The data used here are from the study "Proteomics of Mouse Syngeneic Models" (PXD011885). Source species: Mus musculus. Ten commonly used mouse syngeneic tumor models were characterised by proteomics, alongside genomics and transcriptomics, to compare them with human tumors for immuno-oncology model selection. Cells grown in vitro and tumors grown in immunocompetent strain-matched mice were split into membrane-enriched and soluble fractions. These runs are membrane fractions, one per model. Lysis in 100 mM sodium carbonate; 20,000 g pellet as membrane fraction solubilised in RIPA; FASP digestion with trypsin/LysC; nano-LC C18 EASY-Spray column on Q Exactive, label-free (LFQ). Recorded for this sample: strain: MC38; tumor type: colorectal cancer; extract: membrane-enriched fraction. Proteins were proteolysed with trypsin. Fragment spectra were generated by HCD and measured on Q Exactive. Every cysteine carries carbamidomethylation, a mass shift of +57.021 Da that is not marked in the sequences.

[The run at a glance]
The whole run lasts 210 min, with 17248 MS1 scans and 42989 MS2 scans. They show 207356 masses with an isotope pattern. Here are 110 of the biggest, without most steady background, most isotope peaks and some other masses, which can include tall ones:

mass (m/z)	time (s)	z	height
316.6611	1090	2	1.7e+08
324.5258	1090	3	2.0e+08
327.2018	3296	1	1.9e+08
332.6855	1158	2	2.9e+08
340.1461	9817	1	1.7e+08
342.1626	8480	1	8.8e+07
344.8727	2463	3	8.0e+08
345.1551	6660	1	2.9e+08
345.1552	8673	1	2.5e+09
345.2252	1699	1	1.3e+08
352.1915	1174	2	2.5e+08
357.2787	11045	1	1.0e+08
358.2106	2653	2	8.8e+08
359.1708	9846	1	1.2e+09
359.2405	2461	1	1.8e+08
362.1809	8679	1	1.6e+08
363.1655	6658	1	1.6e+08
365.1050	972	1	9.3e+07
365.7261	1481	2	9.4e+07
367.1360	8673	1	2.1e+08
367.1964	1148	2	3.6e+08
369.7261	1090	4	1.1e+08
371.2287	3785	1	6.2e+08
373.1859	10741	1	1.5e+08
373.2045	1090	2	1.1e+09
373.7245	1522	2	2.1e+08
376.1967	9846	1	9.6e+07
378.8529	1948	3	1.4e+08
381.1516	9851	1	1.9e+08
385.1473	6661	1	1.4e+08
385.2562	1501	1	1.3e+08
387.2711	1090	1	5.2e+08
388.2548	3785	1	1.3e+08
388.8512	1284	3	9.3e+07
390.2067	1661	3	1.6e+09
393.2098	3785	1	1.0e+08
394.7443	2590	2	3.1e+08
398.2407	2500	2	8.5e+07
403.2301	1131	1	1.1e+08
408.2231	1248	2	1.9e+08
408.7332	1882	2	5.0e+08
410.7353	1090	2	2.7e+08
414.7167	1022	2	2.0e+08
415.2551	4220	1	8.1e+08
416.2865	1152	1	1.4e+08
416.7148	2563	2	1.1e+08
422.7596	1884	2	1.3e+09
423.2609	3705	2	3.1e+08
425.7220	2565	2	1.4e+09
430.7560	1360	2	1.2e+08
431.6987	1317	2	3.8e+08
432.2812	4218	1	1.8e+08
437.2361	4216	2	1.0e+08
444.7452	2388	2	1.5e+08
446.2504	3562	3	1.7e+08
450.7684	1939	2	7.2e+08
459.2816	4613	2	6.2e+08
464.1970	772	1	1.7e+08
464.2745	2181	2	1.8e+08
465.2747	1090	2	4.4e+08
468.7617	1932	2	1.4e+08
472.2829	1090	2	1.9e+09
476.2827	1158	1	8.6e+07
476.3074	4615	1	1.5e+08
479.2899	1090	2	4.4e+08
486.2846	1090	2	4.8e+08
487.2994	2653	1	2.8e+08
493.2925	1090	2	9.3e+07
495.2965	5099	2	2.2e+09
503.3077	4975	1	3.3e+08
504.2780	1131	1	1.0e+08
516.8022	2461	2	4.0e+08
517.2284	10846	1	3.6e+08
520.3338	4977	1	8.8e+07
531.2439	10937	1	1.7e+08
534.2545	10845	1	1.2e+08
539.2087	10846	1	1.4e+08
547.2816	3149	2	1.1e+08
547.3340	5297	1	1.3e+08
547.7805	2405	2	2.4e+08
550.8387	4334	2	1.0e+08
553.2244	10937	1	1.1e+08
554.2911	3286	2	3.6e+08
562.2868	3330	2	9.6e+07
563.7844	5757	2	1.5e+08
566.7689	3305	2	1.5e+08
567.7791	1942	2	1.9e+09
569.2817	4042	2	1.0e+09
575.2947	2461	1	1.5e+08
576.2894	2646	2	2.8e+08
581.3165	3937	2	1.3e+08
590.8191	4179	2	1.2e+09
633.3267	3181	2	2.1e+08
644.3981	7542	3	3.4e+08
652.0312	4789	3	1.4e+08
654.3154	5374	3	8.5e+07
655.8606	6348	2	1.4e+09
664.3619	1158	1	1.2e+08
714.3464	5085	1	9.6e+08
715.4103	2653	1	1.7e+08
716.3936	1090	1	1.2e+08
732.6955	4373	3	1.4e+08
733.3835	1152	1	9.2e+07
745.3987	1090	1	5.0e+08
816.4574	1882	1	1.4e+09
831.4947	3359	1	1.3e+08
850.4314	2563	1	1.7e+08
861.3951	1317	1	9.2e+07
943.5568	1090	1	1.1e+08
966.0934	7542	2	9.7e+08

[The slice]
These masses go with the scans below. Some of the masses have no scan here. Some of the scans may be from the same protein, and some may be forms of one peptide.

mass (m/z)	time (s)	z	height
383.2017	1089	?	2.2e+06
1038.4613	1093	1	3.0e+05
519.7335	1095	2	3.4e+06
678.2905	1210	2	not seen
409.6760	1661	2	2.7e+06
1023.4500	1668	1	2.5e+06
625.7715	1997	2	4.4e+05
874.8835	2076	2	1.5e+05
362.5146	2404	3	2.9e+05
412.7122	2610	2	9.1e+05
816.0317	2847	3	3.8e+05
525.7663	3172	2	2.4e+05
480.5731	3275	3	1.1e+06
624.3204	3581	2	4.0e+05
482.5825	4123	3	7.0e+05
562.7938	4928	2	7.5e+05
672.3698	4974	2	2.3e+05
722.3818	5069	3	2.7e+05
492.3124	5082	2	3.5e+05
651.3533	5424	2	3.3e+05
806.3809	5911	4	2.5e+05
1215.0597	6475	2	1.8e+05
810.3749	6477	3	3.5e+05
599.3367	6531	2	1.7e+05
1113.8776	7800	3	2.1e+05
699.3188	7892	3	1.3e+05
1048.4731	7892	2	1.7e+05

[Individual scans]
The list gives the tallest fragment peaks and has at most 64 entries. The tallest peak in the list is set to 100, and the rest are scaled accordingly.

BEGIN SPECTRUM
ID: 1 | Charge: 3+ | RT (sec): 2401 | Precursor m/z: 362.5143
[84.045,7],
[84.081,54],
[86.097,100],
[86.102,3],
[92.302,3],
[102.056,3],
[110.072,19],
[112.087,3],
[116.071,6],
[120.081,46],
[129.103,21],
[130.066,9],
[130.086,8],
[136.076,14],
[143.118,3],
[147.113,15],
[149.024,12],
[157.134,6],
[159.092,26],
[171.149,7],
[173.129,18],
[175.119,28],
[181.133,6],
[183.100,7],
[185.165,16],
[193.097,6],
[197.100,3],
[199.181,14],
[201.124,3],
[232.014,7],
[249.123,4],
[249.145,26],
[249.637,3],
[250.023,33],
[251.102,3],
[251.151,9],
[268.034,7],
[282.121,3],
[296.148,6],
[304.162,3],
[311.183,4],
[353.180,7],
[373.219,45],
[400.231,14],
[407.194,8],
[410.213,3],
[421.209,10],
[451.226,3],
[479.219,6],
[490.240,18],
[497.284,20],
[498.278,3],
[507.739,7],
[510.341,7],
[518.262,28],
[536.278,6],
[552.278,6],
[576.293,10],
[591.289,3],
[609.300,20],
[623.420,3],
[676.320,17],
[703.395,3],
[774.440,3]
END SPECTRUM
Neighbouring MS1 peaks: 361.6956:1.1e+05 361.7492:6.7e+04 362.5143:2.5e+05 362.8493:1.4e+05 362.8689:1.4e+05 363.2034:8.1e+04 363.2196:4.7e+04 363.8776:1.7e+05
Fragment matches: 84.045 (imm E-H2O); 84.081 (imm K-NH3); 102.056 (imm E); 110.072 (imm H); 112.087 (imm R-NH3); 159.092 (imm W); 175.119 (y1); 197.100 (b4-NH3++); 304.162 (y2); 407.194 (y5++); 410.213 (b4); 479.219 (y7++); 490.240 (y3); 676.320 (y4)
Possible sequences: {"KGSHWWER": "99%"}
Source protein: Very-long-chain (3R)-3-hydroxyacyl-CoA dehydratase 3 (Hacd3, Q8K2C9)

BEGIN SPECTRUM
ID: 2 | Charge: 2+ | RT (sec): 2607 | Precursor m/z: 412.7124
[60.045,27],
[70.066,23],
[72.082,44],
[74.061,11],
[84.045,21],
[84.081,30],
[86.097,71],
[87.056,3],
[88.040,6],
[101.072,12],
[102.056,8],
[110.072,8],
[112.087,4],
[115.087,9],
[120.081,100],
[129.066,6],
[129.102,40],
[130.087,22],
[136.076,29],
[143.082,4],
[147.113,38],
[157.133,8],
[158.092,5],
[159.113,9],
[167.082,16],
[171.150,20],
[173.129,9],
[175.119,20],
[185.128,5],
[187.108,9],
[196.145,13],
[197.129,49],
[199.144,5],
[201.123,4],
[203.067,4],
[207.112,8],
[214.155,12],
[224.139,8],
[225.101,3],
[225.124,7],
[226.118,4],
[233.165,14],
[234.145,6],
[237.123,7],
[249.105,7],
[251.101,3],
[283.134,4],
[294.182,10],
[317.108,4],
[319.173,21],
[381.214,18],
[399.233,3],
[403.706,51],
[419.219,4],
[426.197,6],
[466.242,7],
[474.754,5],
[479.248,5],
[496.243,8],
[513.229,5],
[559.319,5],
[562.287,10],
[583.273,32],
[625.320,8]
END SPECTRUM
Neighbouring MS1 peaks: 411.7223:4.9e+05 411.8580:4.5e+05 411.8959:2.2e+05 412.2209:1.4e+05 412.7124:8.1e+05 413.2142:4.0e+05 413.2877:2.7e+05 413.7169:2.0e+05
Fragment matches: 60.045 (imm S); 84.045 (imm Q-NH3); 84.081 (imm K-NH3); 86.097 (imm L/I); 88.040 (imm D); 101.072 (a1); 120.081 (imm F); 129.102 (y1-H2O); 130.087 (y1-NH3); 147.113 (y1); 173.129 (internal-LS-CO); 201.123 (internal-LS); 203.067 (internal-SD); 214.155 (a2); 224.139 (b2-H2O); 225.124 (b2-NH3); 283.134 (y5-H2O++); 294.182 (y2); 381.214 (y3); 403.706 (parent-H2O++); 426.197 (b4-H2O); 496.243 (y4); 513.229 (b5-H2O); 583.273 (y5)
Possible sequences: {"QLSDSFK": "99%"}
Source protein: FACT complex subunit SSRP1 (Ssrp1, Q08943)

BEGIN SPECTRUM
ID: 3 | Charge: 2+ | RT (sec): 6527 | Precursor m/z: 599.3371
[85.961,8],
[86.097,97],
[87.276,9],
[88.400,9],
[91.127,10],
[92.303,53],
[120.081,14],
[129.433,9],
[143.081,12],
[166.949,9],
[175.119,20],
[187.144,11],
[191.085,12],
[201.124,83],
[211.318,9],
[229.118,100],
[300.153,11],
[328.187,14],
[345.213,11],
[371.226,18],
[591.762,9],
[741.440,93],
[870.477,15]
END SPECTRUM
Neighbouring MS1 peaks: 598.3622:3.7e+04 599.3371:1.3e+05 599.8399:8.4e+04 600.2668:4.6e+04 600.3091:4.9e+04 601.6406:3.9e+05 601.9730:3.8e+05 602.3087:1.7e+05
Fragment matches: 86.097 (imm L/I); 175.119 (y1); 201.124 (a2); 229.118 (b2); 328.187 (b3); 371.226 (y6++); 741.440 (y6); 870.477 (y7)
Possible sequences: {"DLVEPWVAIR": "90%"}
Source protein: Ephrin type-B receptor 4 (Ephb4, P54761)

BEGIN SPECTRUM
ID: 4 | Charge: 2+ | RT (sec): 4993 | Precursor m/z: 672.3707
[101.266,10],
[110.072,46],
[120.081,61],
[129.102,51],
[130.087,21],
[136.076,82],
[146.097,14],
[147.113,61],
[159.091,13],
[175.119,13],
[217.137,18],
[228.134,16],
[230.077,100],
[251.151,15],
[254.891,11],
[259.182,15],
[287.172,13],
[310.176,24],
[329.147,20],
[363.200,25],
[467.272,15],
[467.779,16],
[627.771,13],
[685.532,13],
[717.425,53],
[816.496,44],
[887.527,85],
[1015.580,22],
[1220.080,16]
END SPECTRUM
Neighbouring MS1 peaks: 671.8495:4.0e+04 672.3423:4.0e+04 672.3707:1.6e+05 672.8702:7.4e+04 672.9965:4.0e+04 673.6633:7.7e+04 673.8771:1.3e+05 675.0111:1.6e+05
Fragment matches: 175.119 (y1); 230.077 (b2); 329.147 (b3); 363.200 (y3); 717.425 (y6); 816.496 (y7); 887.527 (y8); 1015.580 (y9)
Possible sequences: {"DNVQAVQLLSTR": "99%"}
Source protein: Cytoskeleton-associated protein 2 (Ckap2, Q3V1H1)

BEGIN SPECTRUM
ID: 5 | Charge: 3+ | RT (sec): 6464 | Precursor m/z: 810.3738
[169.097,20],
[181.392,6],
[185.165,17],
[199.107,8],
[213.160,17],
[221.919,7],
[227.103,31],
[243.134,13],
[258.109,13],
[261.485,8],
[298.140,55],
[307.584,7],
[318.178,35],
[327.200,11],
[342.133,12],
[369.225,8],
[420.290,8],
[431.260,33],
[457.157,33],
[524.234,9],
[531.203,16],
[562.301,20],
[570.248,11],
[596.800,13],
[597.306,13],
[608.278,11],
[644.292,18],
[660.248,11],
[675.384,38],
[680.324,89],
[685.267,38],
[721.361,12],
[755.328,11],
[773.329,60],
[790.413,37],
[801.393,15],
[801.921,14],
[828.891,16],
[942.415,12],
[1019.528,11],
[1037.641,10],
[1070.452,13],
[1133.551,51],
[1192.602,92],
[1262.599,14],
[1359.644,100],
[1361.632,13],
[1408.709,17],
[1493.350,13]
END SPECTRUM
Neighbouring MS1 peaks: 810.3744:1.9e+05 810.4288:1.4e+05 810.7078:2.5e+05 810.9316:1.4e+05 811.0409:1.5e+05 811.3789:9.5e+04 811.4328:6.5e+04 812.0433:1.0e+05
Fragment matches: 169.097 (internal-PA); 199.107 (internal-EP-CO); 227.103 (internal-EP); 243.134 (b2); 258.109 (internal-QE); 298.140 (internal-EPA); 318.178 (y3); 431.260 (y4); 457.157 (internal-PEDD); 524.234 (internal-PAEPE); 562.301 (y5); 644.292 (b6); 675.384 (y6); 680.324 (y12++); 685.267 (internal-PEDDLD); 773.329 (b7); 790.413 (y7); 828.891 (y15++); 1133.551 (y10); 1262.599 (y11); 1359.644 (y12)
Possible sequences: {"IESDAQEPAEPEDDLDIMLGNK": "99%"}
Source protein: Eukaryotic translation initiation factor 2 subunit 2 (Eif2s2, Q99L45)

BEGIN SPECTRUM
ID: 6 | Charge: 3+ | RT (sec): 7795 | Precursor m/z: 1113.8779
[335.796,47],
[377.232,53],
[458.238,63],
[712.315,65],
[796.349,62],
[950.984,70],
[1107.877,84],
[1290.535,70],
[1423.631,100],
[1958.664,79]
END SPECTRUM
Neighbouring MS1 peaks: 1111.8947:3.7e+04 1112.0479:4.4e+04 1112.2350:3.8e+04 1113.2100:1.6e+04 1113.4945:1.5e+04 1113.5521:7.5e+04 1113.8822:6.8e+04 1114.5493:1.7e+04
Fragment matches: 458.238 (y4); 712.315 (y12++); 1423.631 (y12)
Possible sequences: {"QAEGSLTVYVISEHSSLLPQDMMSYIGPER as its M+2 isotope": "60%"}
Source protein: GPI-anchor transamidase component PIGS (Pigs, Q6PD26), if the peptide is right

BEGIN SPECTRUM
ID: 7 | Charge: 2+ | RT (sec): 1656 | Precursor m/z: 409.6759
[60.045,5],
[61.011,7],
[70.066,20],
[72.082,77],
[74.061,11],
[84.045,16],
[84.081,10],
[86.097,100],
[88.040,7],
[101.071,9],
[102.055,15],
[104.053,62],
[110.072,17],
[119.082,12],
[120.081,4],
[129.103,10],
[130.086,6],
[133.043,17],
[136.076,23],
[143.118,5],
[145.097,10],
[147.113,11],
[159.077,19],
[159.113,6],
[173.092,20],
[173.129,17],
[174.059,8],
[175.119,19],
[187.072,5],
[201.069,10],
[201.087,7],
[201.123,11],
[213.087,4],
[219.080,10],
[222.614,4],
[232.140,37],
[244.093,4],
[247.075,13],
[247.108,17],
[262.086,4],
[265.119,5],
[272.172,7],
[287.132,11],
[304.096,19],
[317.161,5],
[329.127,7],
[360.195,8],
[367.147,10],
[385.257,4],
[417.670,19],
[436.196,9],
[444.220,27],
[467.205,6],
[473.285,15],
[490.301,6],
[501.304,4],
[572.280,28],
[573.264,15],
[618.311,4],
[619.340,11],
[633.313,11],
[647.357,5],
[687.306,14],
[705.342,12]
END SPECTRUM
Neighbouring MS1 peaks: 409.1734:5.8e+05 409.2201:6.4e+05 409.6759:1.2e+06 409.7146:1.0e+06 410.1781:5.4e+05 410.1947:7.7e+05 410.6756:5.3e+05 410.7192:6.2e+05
Fragment matches: 70.066 (imm P); 88.040 (imm D); 104.053 (imm M); 175.119 (y1); 219.080 (a2); 222.614 (y4++); 232.140 (y2); 244.093 (internal-DGA); 247.075 (b2); 304.096 (b3); 444.220 (y4); 572.280 (y6); 687.306 (y7)
Possible sequences: {"MDGAPDGR": "99%"}
Source protein: SWI/SNF-related matrix-associated actin-dependent regulator of chromatin subfamily A member 5 (Smarca5, Q91ZW3)

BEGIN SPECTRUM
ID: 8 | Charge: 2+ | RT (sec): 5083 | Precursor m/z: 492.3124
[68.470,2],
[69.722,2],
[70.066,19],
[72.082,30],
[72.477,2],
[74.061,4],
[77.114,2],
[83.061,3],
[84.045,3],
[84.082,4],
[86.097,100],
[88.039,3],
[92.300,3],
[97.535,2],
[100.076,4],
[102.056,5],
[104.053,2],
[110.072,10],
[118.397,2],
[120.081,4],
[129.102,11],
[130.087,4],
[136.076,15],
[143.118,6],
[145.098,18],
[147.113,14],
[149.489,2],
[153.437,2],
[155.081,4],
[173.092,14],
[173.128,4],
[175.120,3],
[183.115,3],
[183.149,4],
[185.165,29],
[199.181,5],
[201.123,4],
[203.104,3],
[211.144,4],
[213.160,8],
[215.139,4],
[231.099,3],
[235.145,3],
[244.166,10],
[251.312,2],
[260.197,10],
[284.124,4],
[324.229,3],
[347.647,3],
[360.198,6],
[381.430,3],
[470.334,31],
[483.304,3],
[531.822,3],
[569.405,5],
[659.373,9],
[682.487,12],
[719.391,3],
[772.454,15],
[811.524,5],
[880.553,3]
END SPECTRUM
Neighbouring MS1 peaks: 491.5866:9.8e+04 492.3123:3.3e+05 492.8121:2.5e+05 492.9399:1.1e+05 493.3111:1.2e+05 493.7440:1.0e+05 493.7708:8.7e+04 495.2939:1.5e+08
Fragment matches: 70.066 (imm P); 72.082 (imm V); 74.061 (imm T); 84.045 (imm E-H2O); 84.082 (imm K-NH3); 86.097 (imm L/I); 102.056 (imm E); 129.102 (y1-H2O); 130.087 (y1-NH3); 145.098 (a2); 147.113 (y1); 155.081 (b2-H2O); 173.092 (b2); 183.149 (internal-PL-CO); 185.165 (internal-LV-CO); 203.104 (internal-TE-CO); 211.144 (internal-PL); 213.160 (internal-LV); 231.099 (internal-TE); 260.197 (y2); 284.124 (b3-H2O); 324.229 (internal-PLL); 470.334 (y4); 483.304 (parent-H2O++); 569.405 (y5); 682.487 (y6); 811.524 (y7)
Possible sequences: {"ATELVPLLK": "99%"}
Source protein: Kinetochore-associated protein 1 (Kntc1, Q8C3Y4)

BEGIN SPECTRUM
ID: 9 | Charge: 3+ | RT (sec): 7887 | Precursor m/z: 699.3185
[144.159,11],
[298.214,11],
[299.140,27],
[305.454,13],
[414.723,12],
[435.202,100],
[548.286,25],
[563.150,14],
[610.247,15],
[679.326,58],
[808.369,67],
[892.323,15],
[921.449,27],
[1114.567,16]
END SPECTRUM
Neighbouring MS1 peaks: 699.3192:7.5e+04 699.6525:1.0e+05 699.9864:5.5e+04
Fragment matches: 299.140 (a2); 435.202 (y3); 548.286 (y4); 679.326 (y5); 808.369 (y6); 921.449 (y7)
Possible sequences: {"YYGGTEFIDELEMLCQK": "90%"}
Source protein: Serine hydroxymethyltransferase, cytosolic (Shmt1, P50431)

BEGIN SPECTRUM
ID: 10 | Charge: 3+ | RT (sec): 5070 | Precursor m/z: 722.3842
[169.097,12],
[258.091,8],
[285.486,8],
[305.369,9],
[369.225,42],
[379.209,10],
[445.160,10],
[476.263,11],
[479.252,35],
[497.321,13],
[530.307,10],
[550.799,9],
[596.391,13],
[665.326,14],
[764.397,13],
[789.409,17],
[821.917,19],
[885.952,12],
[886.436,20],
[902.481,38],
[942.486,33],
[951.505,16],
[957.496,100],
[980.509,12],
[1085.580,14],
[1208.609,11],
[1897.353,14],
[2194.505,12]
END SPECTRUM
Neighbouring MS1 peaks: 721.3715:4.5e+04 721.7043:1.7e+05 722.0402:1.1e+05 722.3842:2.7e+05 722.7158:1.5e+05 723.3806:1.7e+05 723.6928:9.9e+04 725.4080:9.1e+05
Fragment matches: 169.097 (b2); 369.225 (y3); 497.321 (y4); 596.391 (y5); 764.397 (y14++); 821.917 (y15++); 885.952 (y16++); 942.486 (y17++)
Possible sequences: {"APILQDCGSLN(deam)GTQIVKPPR": "70%"}
Source protein: Mediator of DNA damage checkpoint protein 1 (Mdc1, Q5PSV9), if the peptide is right

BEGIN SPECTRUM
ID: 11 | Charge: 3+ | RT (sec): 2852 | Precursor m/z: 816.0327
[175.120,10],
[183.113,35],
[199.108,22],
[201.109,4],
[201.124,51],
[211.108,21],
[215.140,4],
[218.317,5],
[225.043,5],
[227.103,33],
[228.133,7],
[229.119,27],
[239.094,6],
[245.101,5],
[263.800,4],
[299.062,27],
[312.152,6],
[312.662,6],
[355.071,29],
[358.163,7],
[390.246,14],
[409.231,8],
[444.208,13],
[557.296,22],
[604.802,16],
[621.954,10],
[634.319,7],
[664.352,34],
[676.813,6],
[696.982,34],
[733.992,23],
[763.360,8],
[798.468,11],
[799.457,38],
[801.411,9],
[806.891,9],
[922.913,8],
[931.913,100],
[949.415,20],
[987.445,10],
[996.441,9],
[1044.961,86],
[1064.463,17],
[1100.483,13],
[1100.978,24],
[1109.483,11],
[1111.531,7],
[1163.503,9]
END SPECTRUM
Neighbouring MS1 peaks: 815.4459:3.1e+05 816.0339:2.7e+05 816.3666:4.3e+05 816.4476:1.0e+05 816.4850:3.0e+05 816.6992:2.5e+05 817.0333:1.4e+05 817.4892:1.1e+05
Fragment matches: 199.108 (internal-PT); 201.124 (a2); 211.108 (b2-H2O); 227.103 (internal-EP); 229.119 (b2); 358.163 (b3); 390.246 (y3); 634.319 (y5); 696.982 (y18+++); 763.360 (y6); 922.913 (y16-H2O++); 931.913 (y16++); 949.415 (y8); 987.445 (y17-H2O++); 996.441 (y17++); 1044.961 (y18++); 1064.463 (y9); 1100.483 (y19-H2O++); 1100.978 (y19-NH3++); 1109.483 (y19++); 1163.503 (y10)
Possible sequences: {"EVEPEPTEEKDVDADEEDSRK": "99%"}
Source protein: Eukaryotic translation initiation factor 2 subunit 2 (Eif2s2, Q99L45)

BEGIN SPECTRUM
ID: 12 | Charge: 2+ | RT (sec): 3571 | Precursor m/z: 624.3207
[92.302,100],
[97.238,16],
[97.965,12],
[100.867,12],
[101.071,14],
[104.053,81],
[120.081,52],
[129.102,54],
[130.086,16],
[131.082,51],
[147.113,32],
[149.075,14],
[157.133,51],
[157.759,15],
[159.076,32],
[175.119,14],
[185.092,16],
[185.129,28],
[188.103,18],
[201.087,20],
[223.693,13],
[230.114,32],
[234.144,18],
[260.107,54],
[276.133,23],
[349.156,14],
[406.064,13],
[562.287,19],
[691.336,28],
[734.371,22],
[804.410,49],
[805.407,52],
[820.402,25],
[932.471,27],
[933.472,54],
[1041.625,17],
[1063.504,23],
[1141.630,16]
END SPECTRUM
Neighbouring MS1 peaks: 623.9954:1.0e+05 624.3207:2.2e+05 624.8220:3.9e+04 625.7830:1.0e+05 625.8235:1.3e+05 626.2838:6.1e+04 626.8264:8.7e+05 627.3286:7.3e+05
Fragment matches: 101.071 (imm Q); 104.053 (imm M); 129.102 (y1-H2O); 130.086 (y1-NH3); 147.113 (y1); 157.133 (a2); 185.129 (b2); 234.144 (y2); 562.287 (y5); 691.336 (y6); 804.410 (y7); 932.471 (y8); 1063.504 (y9)
Possible sequences: {"LAMQLEEQASK": "99%"}
Source protein: Kinesin-like protein KIF2C (Kif2c, Q922S8)

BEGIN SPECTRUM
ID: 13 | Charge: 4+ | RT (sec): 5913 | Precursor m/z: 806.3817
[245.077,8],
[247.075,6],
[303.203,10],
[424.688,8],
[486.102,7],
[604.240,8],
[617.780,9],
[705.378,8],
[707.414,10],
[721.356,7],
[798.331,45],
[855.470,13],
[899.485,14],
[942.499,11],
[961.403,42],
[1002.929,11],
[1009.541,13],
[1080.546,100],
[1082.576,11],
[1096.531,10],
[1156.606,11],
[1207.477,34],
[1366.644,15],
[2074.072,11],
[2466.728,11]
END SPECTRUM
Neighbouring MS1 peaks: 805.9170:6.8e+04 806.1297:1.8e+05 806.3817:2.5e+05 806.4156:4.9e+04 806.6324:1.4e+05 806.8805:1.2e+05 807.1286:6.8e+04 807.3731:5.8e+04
Fragment matches: 303.203 (y3); 604.240 (b10++); 707.414 (y7); 798.331 (b7); 855.470 (y17++); 942.499 (y19++); 961.403 (b8); 1207.477 (b10)
Possible sequences: {"RPNDADEYMDMSSPGSHLVVNQASFAVVGK as its M+1 isotope": "60%"}
Source protein: Mediator of DNA damage checkpoint protein 1 (Mdc1, Q5PSV9), if the peptide is right

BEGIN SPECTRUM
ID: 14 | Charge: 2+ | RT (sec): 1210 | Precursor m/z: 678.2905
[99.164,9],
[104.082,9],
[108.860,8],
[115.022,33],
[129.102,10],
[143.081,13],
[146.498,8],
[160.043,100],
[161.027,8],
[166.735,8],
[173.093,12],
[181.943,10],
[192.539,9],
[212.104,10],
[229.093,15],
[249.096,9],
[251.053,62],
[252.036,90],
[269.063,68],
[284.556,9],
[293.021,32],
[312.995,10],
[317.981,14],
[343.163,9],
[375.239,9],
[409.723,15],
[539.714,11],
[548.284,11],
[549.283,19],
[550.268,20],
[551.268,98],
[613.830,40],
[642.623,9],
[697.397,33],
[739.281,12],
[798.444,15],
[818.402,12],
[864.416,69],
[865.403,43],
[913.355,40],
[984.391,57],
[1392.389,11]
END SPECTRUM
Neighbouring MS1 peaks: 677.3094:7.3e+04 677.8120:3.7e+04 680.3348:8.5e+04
Fragment matches: 129.102 (y1-H2O); 143.081 (b2); 739.281 (y6); 913.355 (y8); 984.391 (y9)
Possible sequences: {"AATQASSTESCDK": "90%"}
Source protein: Lamina-associated polypeptide 2, isoforms alpha/zeta (Tmpo, Q61033)

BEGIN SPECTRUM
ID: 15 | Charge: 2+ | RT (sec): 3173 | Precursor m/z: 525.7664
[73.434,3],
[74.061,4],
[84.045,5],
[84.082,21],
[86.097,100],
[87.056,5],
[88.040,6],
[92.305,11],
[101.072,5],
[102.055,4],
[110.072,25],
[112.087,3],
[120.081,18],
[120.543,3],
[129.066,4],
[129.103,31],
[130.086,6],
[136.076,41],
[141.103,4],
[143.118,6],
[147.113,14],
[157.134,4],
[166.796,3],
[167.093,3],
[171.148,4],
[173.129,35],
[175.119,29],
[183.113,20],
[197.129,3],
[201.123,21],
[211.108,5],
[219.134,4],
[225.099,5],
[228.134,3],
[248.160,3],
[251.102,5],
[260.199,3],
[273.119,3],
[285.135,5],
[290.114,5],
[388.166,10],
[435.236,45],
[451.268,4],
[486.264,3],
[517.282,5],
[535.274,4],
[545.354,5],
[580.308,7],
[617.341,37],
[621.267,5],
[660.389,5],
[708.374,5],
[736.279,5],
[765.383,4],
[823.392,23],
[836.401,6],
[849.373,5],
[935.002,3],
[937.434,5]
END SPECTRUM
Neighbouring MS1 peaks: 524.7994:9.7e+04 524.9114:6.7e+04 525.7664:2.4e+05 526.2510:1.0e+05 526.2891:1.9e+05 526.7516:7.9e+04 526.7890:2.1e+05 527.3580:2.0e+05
Fragment matches: 84.045 (imm E-H2O); 86.097 (imm L/I); 87.056 (imm N); 88.040 (imm D); 101.072 (imm Q); 102.055 (imm E); 112.087 (imm R-NH3); 136.076 (imm Y); 175.119 (y1); 211.108 (b2-NH3); 228.134 (b2); 451.268 (y3); 580.308 (y4); 708.374 (y5); 823.392 (y6); 937.434 (y7)
Possible sequences: {"LNDQEYLR": "99%"}
Source protein: Kinetochore-associated protein 1 (Kntc1, Q8C3Y4)

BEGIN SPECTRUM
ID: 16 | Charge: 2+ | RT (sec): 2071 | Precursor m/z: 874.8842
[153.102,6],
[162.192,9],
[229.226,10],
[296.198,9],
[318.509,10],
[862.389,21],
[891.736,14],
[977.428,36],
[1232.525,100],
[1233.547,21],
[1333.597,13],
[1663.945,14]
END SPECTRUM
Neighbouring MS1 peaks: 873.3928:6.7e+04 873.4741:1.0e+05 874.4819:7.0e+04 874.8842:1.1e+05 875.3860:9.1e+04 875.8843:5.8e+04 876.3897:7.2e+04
Fragment matches: 862.389 (y10); 977.428 (y11); 1232.525 (y14); 1333.597 (y15)
Possible sequences: {"AGGTETPSAN(deam)GEAGGGESAK": "60%"}
Source protein: DnaJ homolog subfamily B member 12 (Dnajb12, Q9QYI4), if the peptide is right

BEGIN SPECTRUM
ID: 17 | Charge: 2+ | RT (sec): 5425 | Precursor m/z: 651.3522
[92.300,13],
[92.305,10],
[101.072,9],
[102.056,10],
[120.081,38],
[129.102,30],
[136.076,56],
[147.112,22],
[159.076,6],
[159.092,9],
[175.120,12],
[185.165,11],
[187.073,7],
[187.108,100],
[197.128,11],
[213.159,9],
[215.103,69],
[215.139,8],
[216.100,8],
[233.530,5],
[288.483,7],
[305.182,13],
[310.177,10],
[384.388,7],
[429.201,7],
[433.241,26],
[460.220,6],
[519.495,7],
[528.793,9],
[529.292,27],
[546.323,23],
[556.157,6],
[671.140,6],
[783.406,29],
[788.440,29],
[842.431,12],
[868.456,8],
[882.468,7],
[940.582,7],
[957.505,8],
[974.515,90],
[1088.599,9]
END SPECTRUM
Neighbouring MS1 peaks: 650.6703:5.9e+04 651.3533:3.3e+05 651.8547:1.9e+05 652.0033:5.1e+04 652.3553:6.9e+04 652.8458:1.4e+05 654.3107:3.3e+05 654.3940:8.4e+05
Fragment matches: 101.072 (imm Q); 102.056 (imm E); 129.102 (y1-H2O); 147.112 (y1); 159.076 (internal-GT); 185.165 (internal-VI-CO); 187.073 (internal-GE); 187.108 (a2); 213.159 (internal-VI); 215.103 (b2); 305.182 (y3); 310.177 (b3-H2O); 429.201 (internal-IGEE); 433.241 (y4); 546.323 (y5); 974.515 (y9)
Possible sequences: {"DVIGEELIQGTK": "99%"}
Source protein: Mediator of DNA damage checkpoint protein 1 (Mdc1, Q5PSV9)

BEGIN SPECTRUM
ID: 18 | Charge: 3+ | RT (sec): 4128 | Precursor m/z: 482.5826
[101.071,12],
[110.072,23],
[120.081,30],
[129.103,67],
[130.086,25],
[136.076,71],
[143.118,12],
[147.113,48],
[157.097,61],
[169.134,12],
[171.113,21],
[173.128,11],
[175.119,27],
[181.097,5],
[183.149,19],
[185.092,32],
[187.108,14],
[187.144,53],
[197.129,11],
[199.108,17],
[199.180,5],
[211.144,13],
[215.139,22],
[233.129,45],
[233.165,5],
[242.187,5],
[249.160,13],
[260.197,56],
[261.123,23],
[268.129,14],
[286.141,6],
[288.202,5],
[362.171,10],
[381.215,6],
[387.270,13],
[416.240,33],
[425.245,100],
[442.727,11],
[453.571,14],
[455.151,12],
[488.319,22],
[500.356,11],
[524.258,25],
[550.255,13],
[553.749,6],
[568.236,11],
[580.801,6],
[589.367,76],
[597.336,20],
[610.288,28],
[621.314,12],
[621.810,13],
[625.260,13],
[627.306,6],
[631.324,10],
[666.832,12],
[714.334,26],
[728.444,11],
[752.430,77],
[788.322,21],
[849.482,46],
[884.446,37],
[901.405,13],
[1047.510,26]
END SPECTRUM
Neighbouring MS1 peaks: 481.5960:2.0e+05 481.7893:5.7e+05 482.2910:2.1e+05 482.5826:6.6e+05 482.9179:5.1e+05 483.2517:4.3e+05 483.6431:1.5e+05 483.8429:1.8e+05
Fragment matches: 110.072 (imm H); 129.103 (y1-H2O); 130.086 (y1-NH3); 136.076 (imm Y); 147.113 (y1); 157.097 (a2); 185.092 (b2); 242.187 (y2-H2O); 260.197 (y2); 268.129 (b3-H2O); 286.141 (b3); 381.215 (b4-H2O); 442.727 (y8++); 453.571 (y12+++); 455.151 (internal-SHDD); 524.258 (y9++); 580.801 (y10++); 610.288 (y5-NH3); 627.306 (y5); 631.324 (y11++); 714.334 (y6); 884.446 (y8); 1047.510 (y9)
Possible sequences: {"SPTLYGISHDDLK": "99%"}
Source protein: U5 small nuclear ribonucleoprotein 200 kDa helicase (Snrnp200, Q6P4T2)

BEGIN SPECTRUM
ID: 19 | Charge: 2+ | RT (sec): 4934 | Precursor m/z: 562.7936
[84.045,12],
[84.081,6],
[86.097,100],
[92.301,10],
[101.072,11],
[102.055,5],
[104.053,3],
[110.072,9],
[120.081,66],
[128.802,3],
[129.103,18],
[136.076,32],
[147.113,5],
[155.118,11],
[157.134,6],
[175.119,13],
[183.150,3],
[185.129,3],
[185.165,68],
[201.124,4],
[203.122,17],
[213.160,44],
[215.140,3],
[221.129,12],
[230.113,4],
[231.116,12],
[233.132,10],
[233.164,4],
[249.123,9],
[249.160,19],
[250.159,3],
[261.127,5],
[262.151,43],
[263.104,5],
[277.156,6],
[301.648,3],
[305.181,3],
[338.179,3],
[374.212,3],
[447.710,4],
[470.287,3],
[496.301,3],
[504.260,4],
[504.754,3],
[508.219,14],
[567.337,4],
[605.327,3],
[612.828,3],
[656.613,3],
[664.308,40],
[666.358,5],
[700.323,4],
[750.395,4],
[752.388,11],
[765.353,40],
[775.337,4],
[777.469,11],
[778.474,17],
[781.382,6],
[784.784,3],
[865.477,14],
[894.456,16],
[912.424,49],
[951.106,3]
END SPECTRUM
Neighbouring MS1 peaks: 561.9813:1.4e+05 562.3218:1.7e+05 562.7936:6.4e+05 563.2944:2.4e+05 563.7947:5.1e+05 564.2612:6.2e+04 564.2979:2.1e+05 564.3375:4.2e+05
Fragment matches: 86.097 (imm L/I); 104.053 (imm M); 120.081 (imm F); 175.119 (y1); 185.165 (a2); 203.122 (internal-VM-CO); 213.160 (b2); 221.129 (internal-FT-CO); 231.116 (internal-VM); 249.123 (internal-FT); 262.151 (y2); 447.710 (y8-H2O++); 508.219 (y4); 664.308 (y6); 765.353 (y7); 912.424 (y8)
Possible sequences: {"VLFTGVMDSR": "99%"}
Source protein: Mediator of DNA damage checkpoint protein 1 (Mdc1, Q5PSV9)

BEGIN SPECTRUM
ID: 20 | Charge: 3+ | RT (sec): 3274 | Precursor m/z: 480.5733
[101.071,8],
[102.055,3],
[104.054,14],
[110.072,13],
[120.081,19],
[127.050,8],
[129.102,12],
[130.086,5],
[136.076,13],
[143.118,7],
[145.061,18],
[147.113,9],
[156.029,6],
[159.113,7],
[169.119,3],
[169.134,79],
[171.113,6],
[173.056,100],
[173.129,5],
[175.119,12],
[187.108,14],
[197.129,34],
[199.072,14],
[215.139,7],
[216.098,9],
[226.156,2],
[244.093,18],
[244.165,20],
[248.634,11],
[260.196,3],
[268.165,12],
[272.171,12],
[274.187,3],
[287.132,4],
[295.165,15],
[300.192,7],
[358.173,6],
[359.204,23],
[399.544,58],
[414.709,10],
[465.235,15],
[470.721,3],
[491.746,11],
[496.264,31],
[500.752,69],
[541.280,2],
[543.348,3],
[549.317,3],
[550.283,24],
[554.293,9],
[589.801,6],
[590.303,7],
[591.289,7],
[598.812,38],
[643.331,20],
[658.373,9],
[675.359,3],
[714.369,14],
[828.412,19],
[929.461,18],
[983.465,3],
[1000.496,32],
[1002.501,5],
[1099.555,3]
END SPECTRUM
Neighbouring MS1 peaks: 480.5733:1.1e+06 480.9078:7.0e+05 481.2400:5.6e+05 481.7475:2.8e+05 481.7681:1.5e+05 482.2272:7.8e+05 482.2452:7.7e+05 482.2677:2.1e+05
Fragment matches: 110.072 (imm H); 120.081 (imm F); 143.118 (internal-VA-CO); 145.061 (a2); 169.134 (internal-PV-CO); 171.113 (internal-VA); 173.056 (b2); 175.119 (y1); 197.129 (internal-PV); 216.098 (a3); 244.093 (b3); 248.634 (y4++); 268.165 (internal-APV); 272.171 (y2); 358.173 (internal-ATNA); 359.204 (y3); 399.544 (y11+++); 414.709 (y7++); 465.235 (y8++); 491.746 (y9-H2O++); 496.264 (y4); 500.752 (y9++); 541.280 (y10-H2O++); 550.283 (y10++); 554.293 (internal-PVATNA); 590.303 (y11-NH3++); 598.812 (y11++); 643.331 (y5); 714.369 (y6); 828.412 (y7); 929.461 (y8); 983.465 (y9-NH3); 1000.496 (y9); 1099.555 (y10)
Possible sequences: {"DGAPVATNAFHSPR": "99%"}
Source protein: GPI-anchor transamidase component PIGS (Pigs, Q6PD26)

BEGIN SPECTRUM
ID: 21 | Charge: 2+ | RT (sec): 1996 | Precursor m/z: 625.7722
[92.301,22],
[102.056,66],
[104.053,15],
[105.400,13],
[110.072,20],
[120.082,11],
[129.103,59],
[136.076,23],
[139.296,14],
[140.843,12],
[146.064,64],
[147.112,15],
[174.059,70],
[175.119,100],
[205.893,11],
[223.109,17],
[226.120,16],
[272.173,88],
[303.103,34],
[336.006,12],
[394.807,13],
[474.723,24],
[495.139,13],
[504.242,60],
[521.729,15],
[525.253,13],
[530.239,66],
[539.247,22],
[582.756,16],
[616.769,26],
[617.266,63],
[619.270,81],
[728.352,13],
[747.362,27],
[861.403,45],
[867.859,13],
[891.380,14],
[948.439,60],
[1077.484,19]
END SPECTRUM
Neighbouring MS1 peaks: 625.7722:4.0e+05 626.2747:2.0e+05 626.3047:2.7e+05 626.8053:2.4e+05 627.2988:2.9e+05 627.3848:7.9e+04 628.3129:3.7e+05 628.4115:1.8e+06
Fragment matches: 102.056 (imm E); 104.053 (imm M); 146.064 (a1); 174.059 (b1); 175.119 (y1); 303.103 (b2); 474.723 (y8++); 504.242 (y4); 530.239 (y9-H2O++); 539.247 (y9++); 616.769 (parent-H2O++); 619.270 (y5); 747.362 (y6); 861.403 (y7); 948.439 (y8); 1077.484 (y9)
Possible sequences: {"(ac)-MESNKDEAER": "99%"}
Source protein: DnaJ homolog subfamily B member 12 (Dnajb12, Q9QYI4)

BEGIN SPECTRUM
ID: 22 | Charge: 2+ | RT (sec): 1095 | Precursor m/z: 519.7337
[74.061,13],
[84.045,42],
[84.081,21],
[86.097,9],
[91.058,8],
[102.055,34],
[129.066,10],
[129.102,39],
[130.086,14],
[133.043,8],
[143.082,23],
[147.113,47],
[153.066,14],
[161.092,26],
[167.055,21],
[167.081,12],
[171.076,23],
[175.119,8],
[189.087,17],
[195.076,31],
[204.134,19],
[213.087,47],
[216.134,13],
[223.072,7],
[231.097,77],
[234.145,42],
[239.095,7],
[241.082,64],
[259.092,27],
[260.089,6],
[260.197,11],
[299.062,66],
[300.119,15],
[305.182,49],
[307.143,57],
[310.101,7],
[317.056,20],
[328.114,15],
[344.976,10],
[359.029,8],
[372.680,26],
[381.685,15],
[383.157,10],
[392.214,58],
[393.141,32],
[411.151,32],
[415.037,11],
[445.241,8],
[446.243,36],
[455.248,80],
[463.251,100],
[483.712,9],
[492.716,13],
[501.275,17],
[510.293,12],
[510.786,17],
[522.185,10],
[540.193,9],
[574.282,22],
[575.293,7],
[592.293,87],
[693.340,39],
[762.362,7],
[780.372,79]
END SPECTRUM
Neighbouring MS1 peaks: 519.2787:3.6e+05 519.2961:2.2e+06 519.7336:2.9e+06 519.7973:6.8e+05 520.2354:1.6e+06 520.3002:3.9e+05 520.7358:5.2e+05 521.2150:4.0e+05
Fragment matches: 74.061 (imm T); 84.045 (imm E-H2O); 84.081 (imm K-NH3); 102.055 (a1); 129.102 (y1-H2O); 130.086 (y1-NH3); 147.113 (y1); 161.092 (internal-ST-CO); 171.076 (internal-ST-H2O); 189.087 (internal-ST); 216.134 (y2-H2O); 231.097 (a2); 234.145 (y2); 241.082 (b2-H2O); 259.092 (b2); 305.182 (y3); 328.114 (b3-H2O); 381.685 (y8-H2O++); 392.214 (y4); 445.241 (y5-H2O); 463.251 (y5); 574.282 (y6-H2O); 592.293 (y6); 693.340 (y7); 762.362 (y8-H2O); 780.372 (y8)
Possible sequences: {"EESTEASASK": "99%"}
Source protein: Signal peptide peptidase (Hm13, Q9D8V0)

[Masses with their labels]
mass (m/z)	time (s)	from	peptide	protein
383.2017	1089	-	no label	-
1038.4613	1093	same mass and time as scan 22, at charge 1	EESTEASASK	Hm13
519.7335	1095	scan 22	EESTEASASK	Hm13
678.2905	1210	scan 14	AATQASSTESCDK	Tmpo
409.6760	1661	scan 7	MDGAPDGR	Smarca5
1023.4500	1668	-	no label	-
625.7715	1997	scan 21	(ac)-MESNKDEAER	Dnajb12
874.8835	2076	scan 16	AGGTETPSAN(deam)GEAGGGESAK (uncertain)	Dnajb12, if the peptide is right
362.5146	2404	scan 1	KGSHWWER	Hacd3
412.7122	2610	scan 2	QLSDSFK	Ssrp1
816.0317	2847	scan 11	EVEPEPTEEKDVDADEEDSRK	Eif2s2
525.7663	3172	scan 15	LNDQEYLR	Kntc1
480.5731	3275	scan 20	DGAPVATNAFHSPR	Pigs
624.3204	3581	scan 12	LAMQLEEQASK	Kif2c
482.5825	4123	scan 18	SPTLYGISHDDLK	Snrnp200
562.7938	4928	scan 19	VLFTGVMDSR	Mdc1
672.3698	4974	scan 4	DNVQAVQLLSTR	Ckap2
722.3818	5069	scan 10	APILQDCGSLN(deam)GTQIVKPPR (uncertain)	Mdc1, if the peptide is right
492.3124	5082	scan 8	ATELVPLLK	Kntc1
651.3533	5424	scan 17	DVIGEELIQGTK	Mdc1
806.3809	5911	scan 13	RPNDADEYMDMSSPGSHLVVNQASFAVVGK as its M+1 isotope (uncertain)	Mdc1, if the peptide is right
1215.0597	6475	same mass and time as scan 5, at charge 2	IESDAQEPAEPEDDLDIMLGNK	Eif2s2
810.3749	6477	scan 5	IESDAQEPAEPEDDLDIMLGNK	Eif2s2
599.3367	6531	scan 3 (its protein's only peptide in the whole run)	DLVEPWVAIR	Ephb4 (rests on one peptide)
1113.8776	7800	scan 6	QAEGSLTVYVISEHSSLLPQDMMSYIGPER as its M+2 isotope (uncertain)	Pigs, if the peptide is right
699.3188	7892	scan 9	YYGGTEFIDELEMLCQK	Shmt1
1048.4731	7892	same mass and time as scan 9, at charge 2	YYGGTEFIDELEMLCQK	Shmt1

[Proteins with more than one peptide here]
- Scans 5 and 11: 2 peptides of Eukaryotic translation initiation factor 2 subunit 2 (Eif2s2, Q99L45). These scans cover residues 43-63 and 103-124 of its 331 residues.
- Scans 8 and 15: 2 peptides of Kinetochore-associated protein 1 (Kntc1, Q8C3Y4). These scans cover residues 1497-1505 and 1756-1763 of its 2207 residues.
- Scans 17 and 19: 2 peptides of Mediator of DNA damage checkpoint protein 1 (Mdc1, Q5PSV9). These scans cover residues 802-813 and 1513-1522 of its 1707 residues. Scans 10 and 13 may belong here too.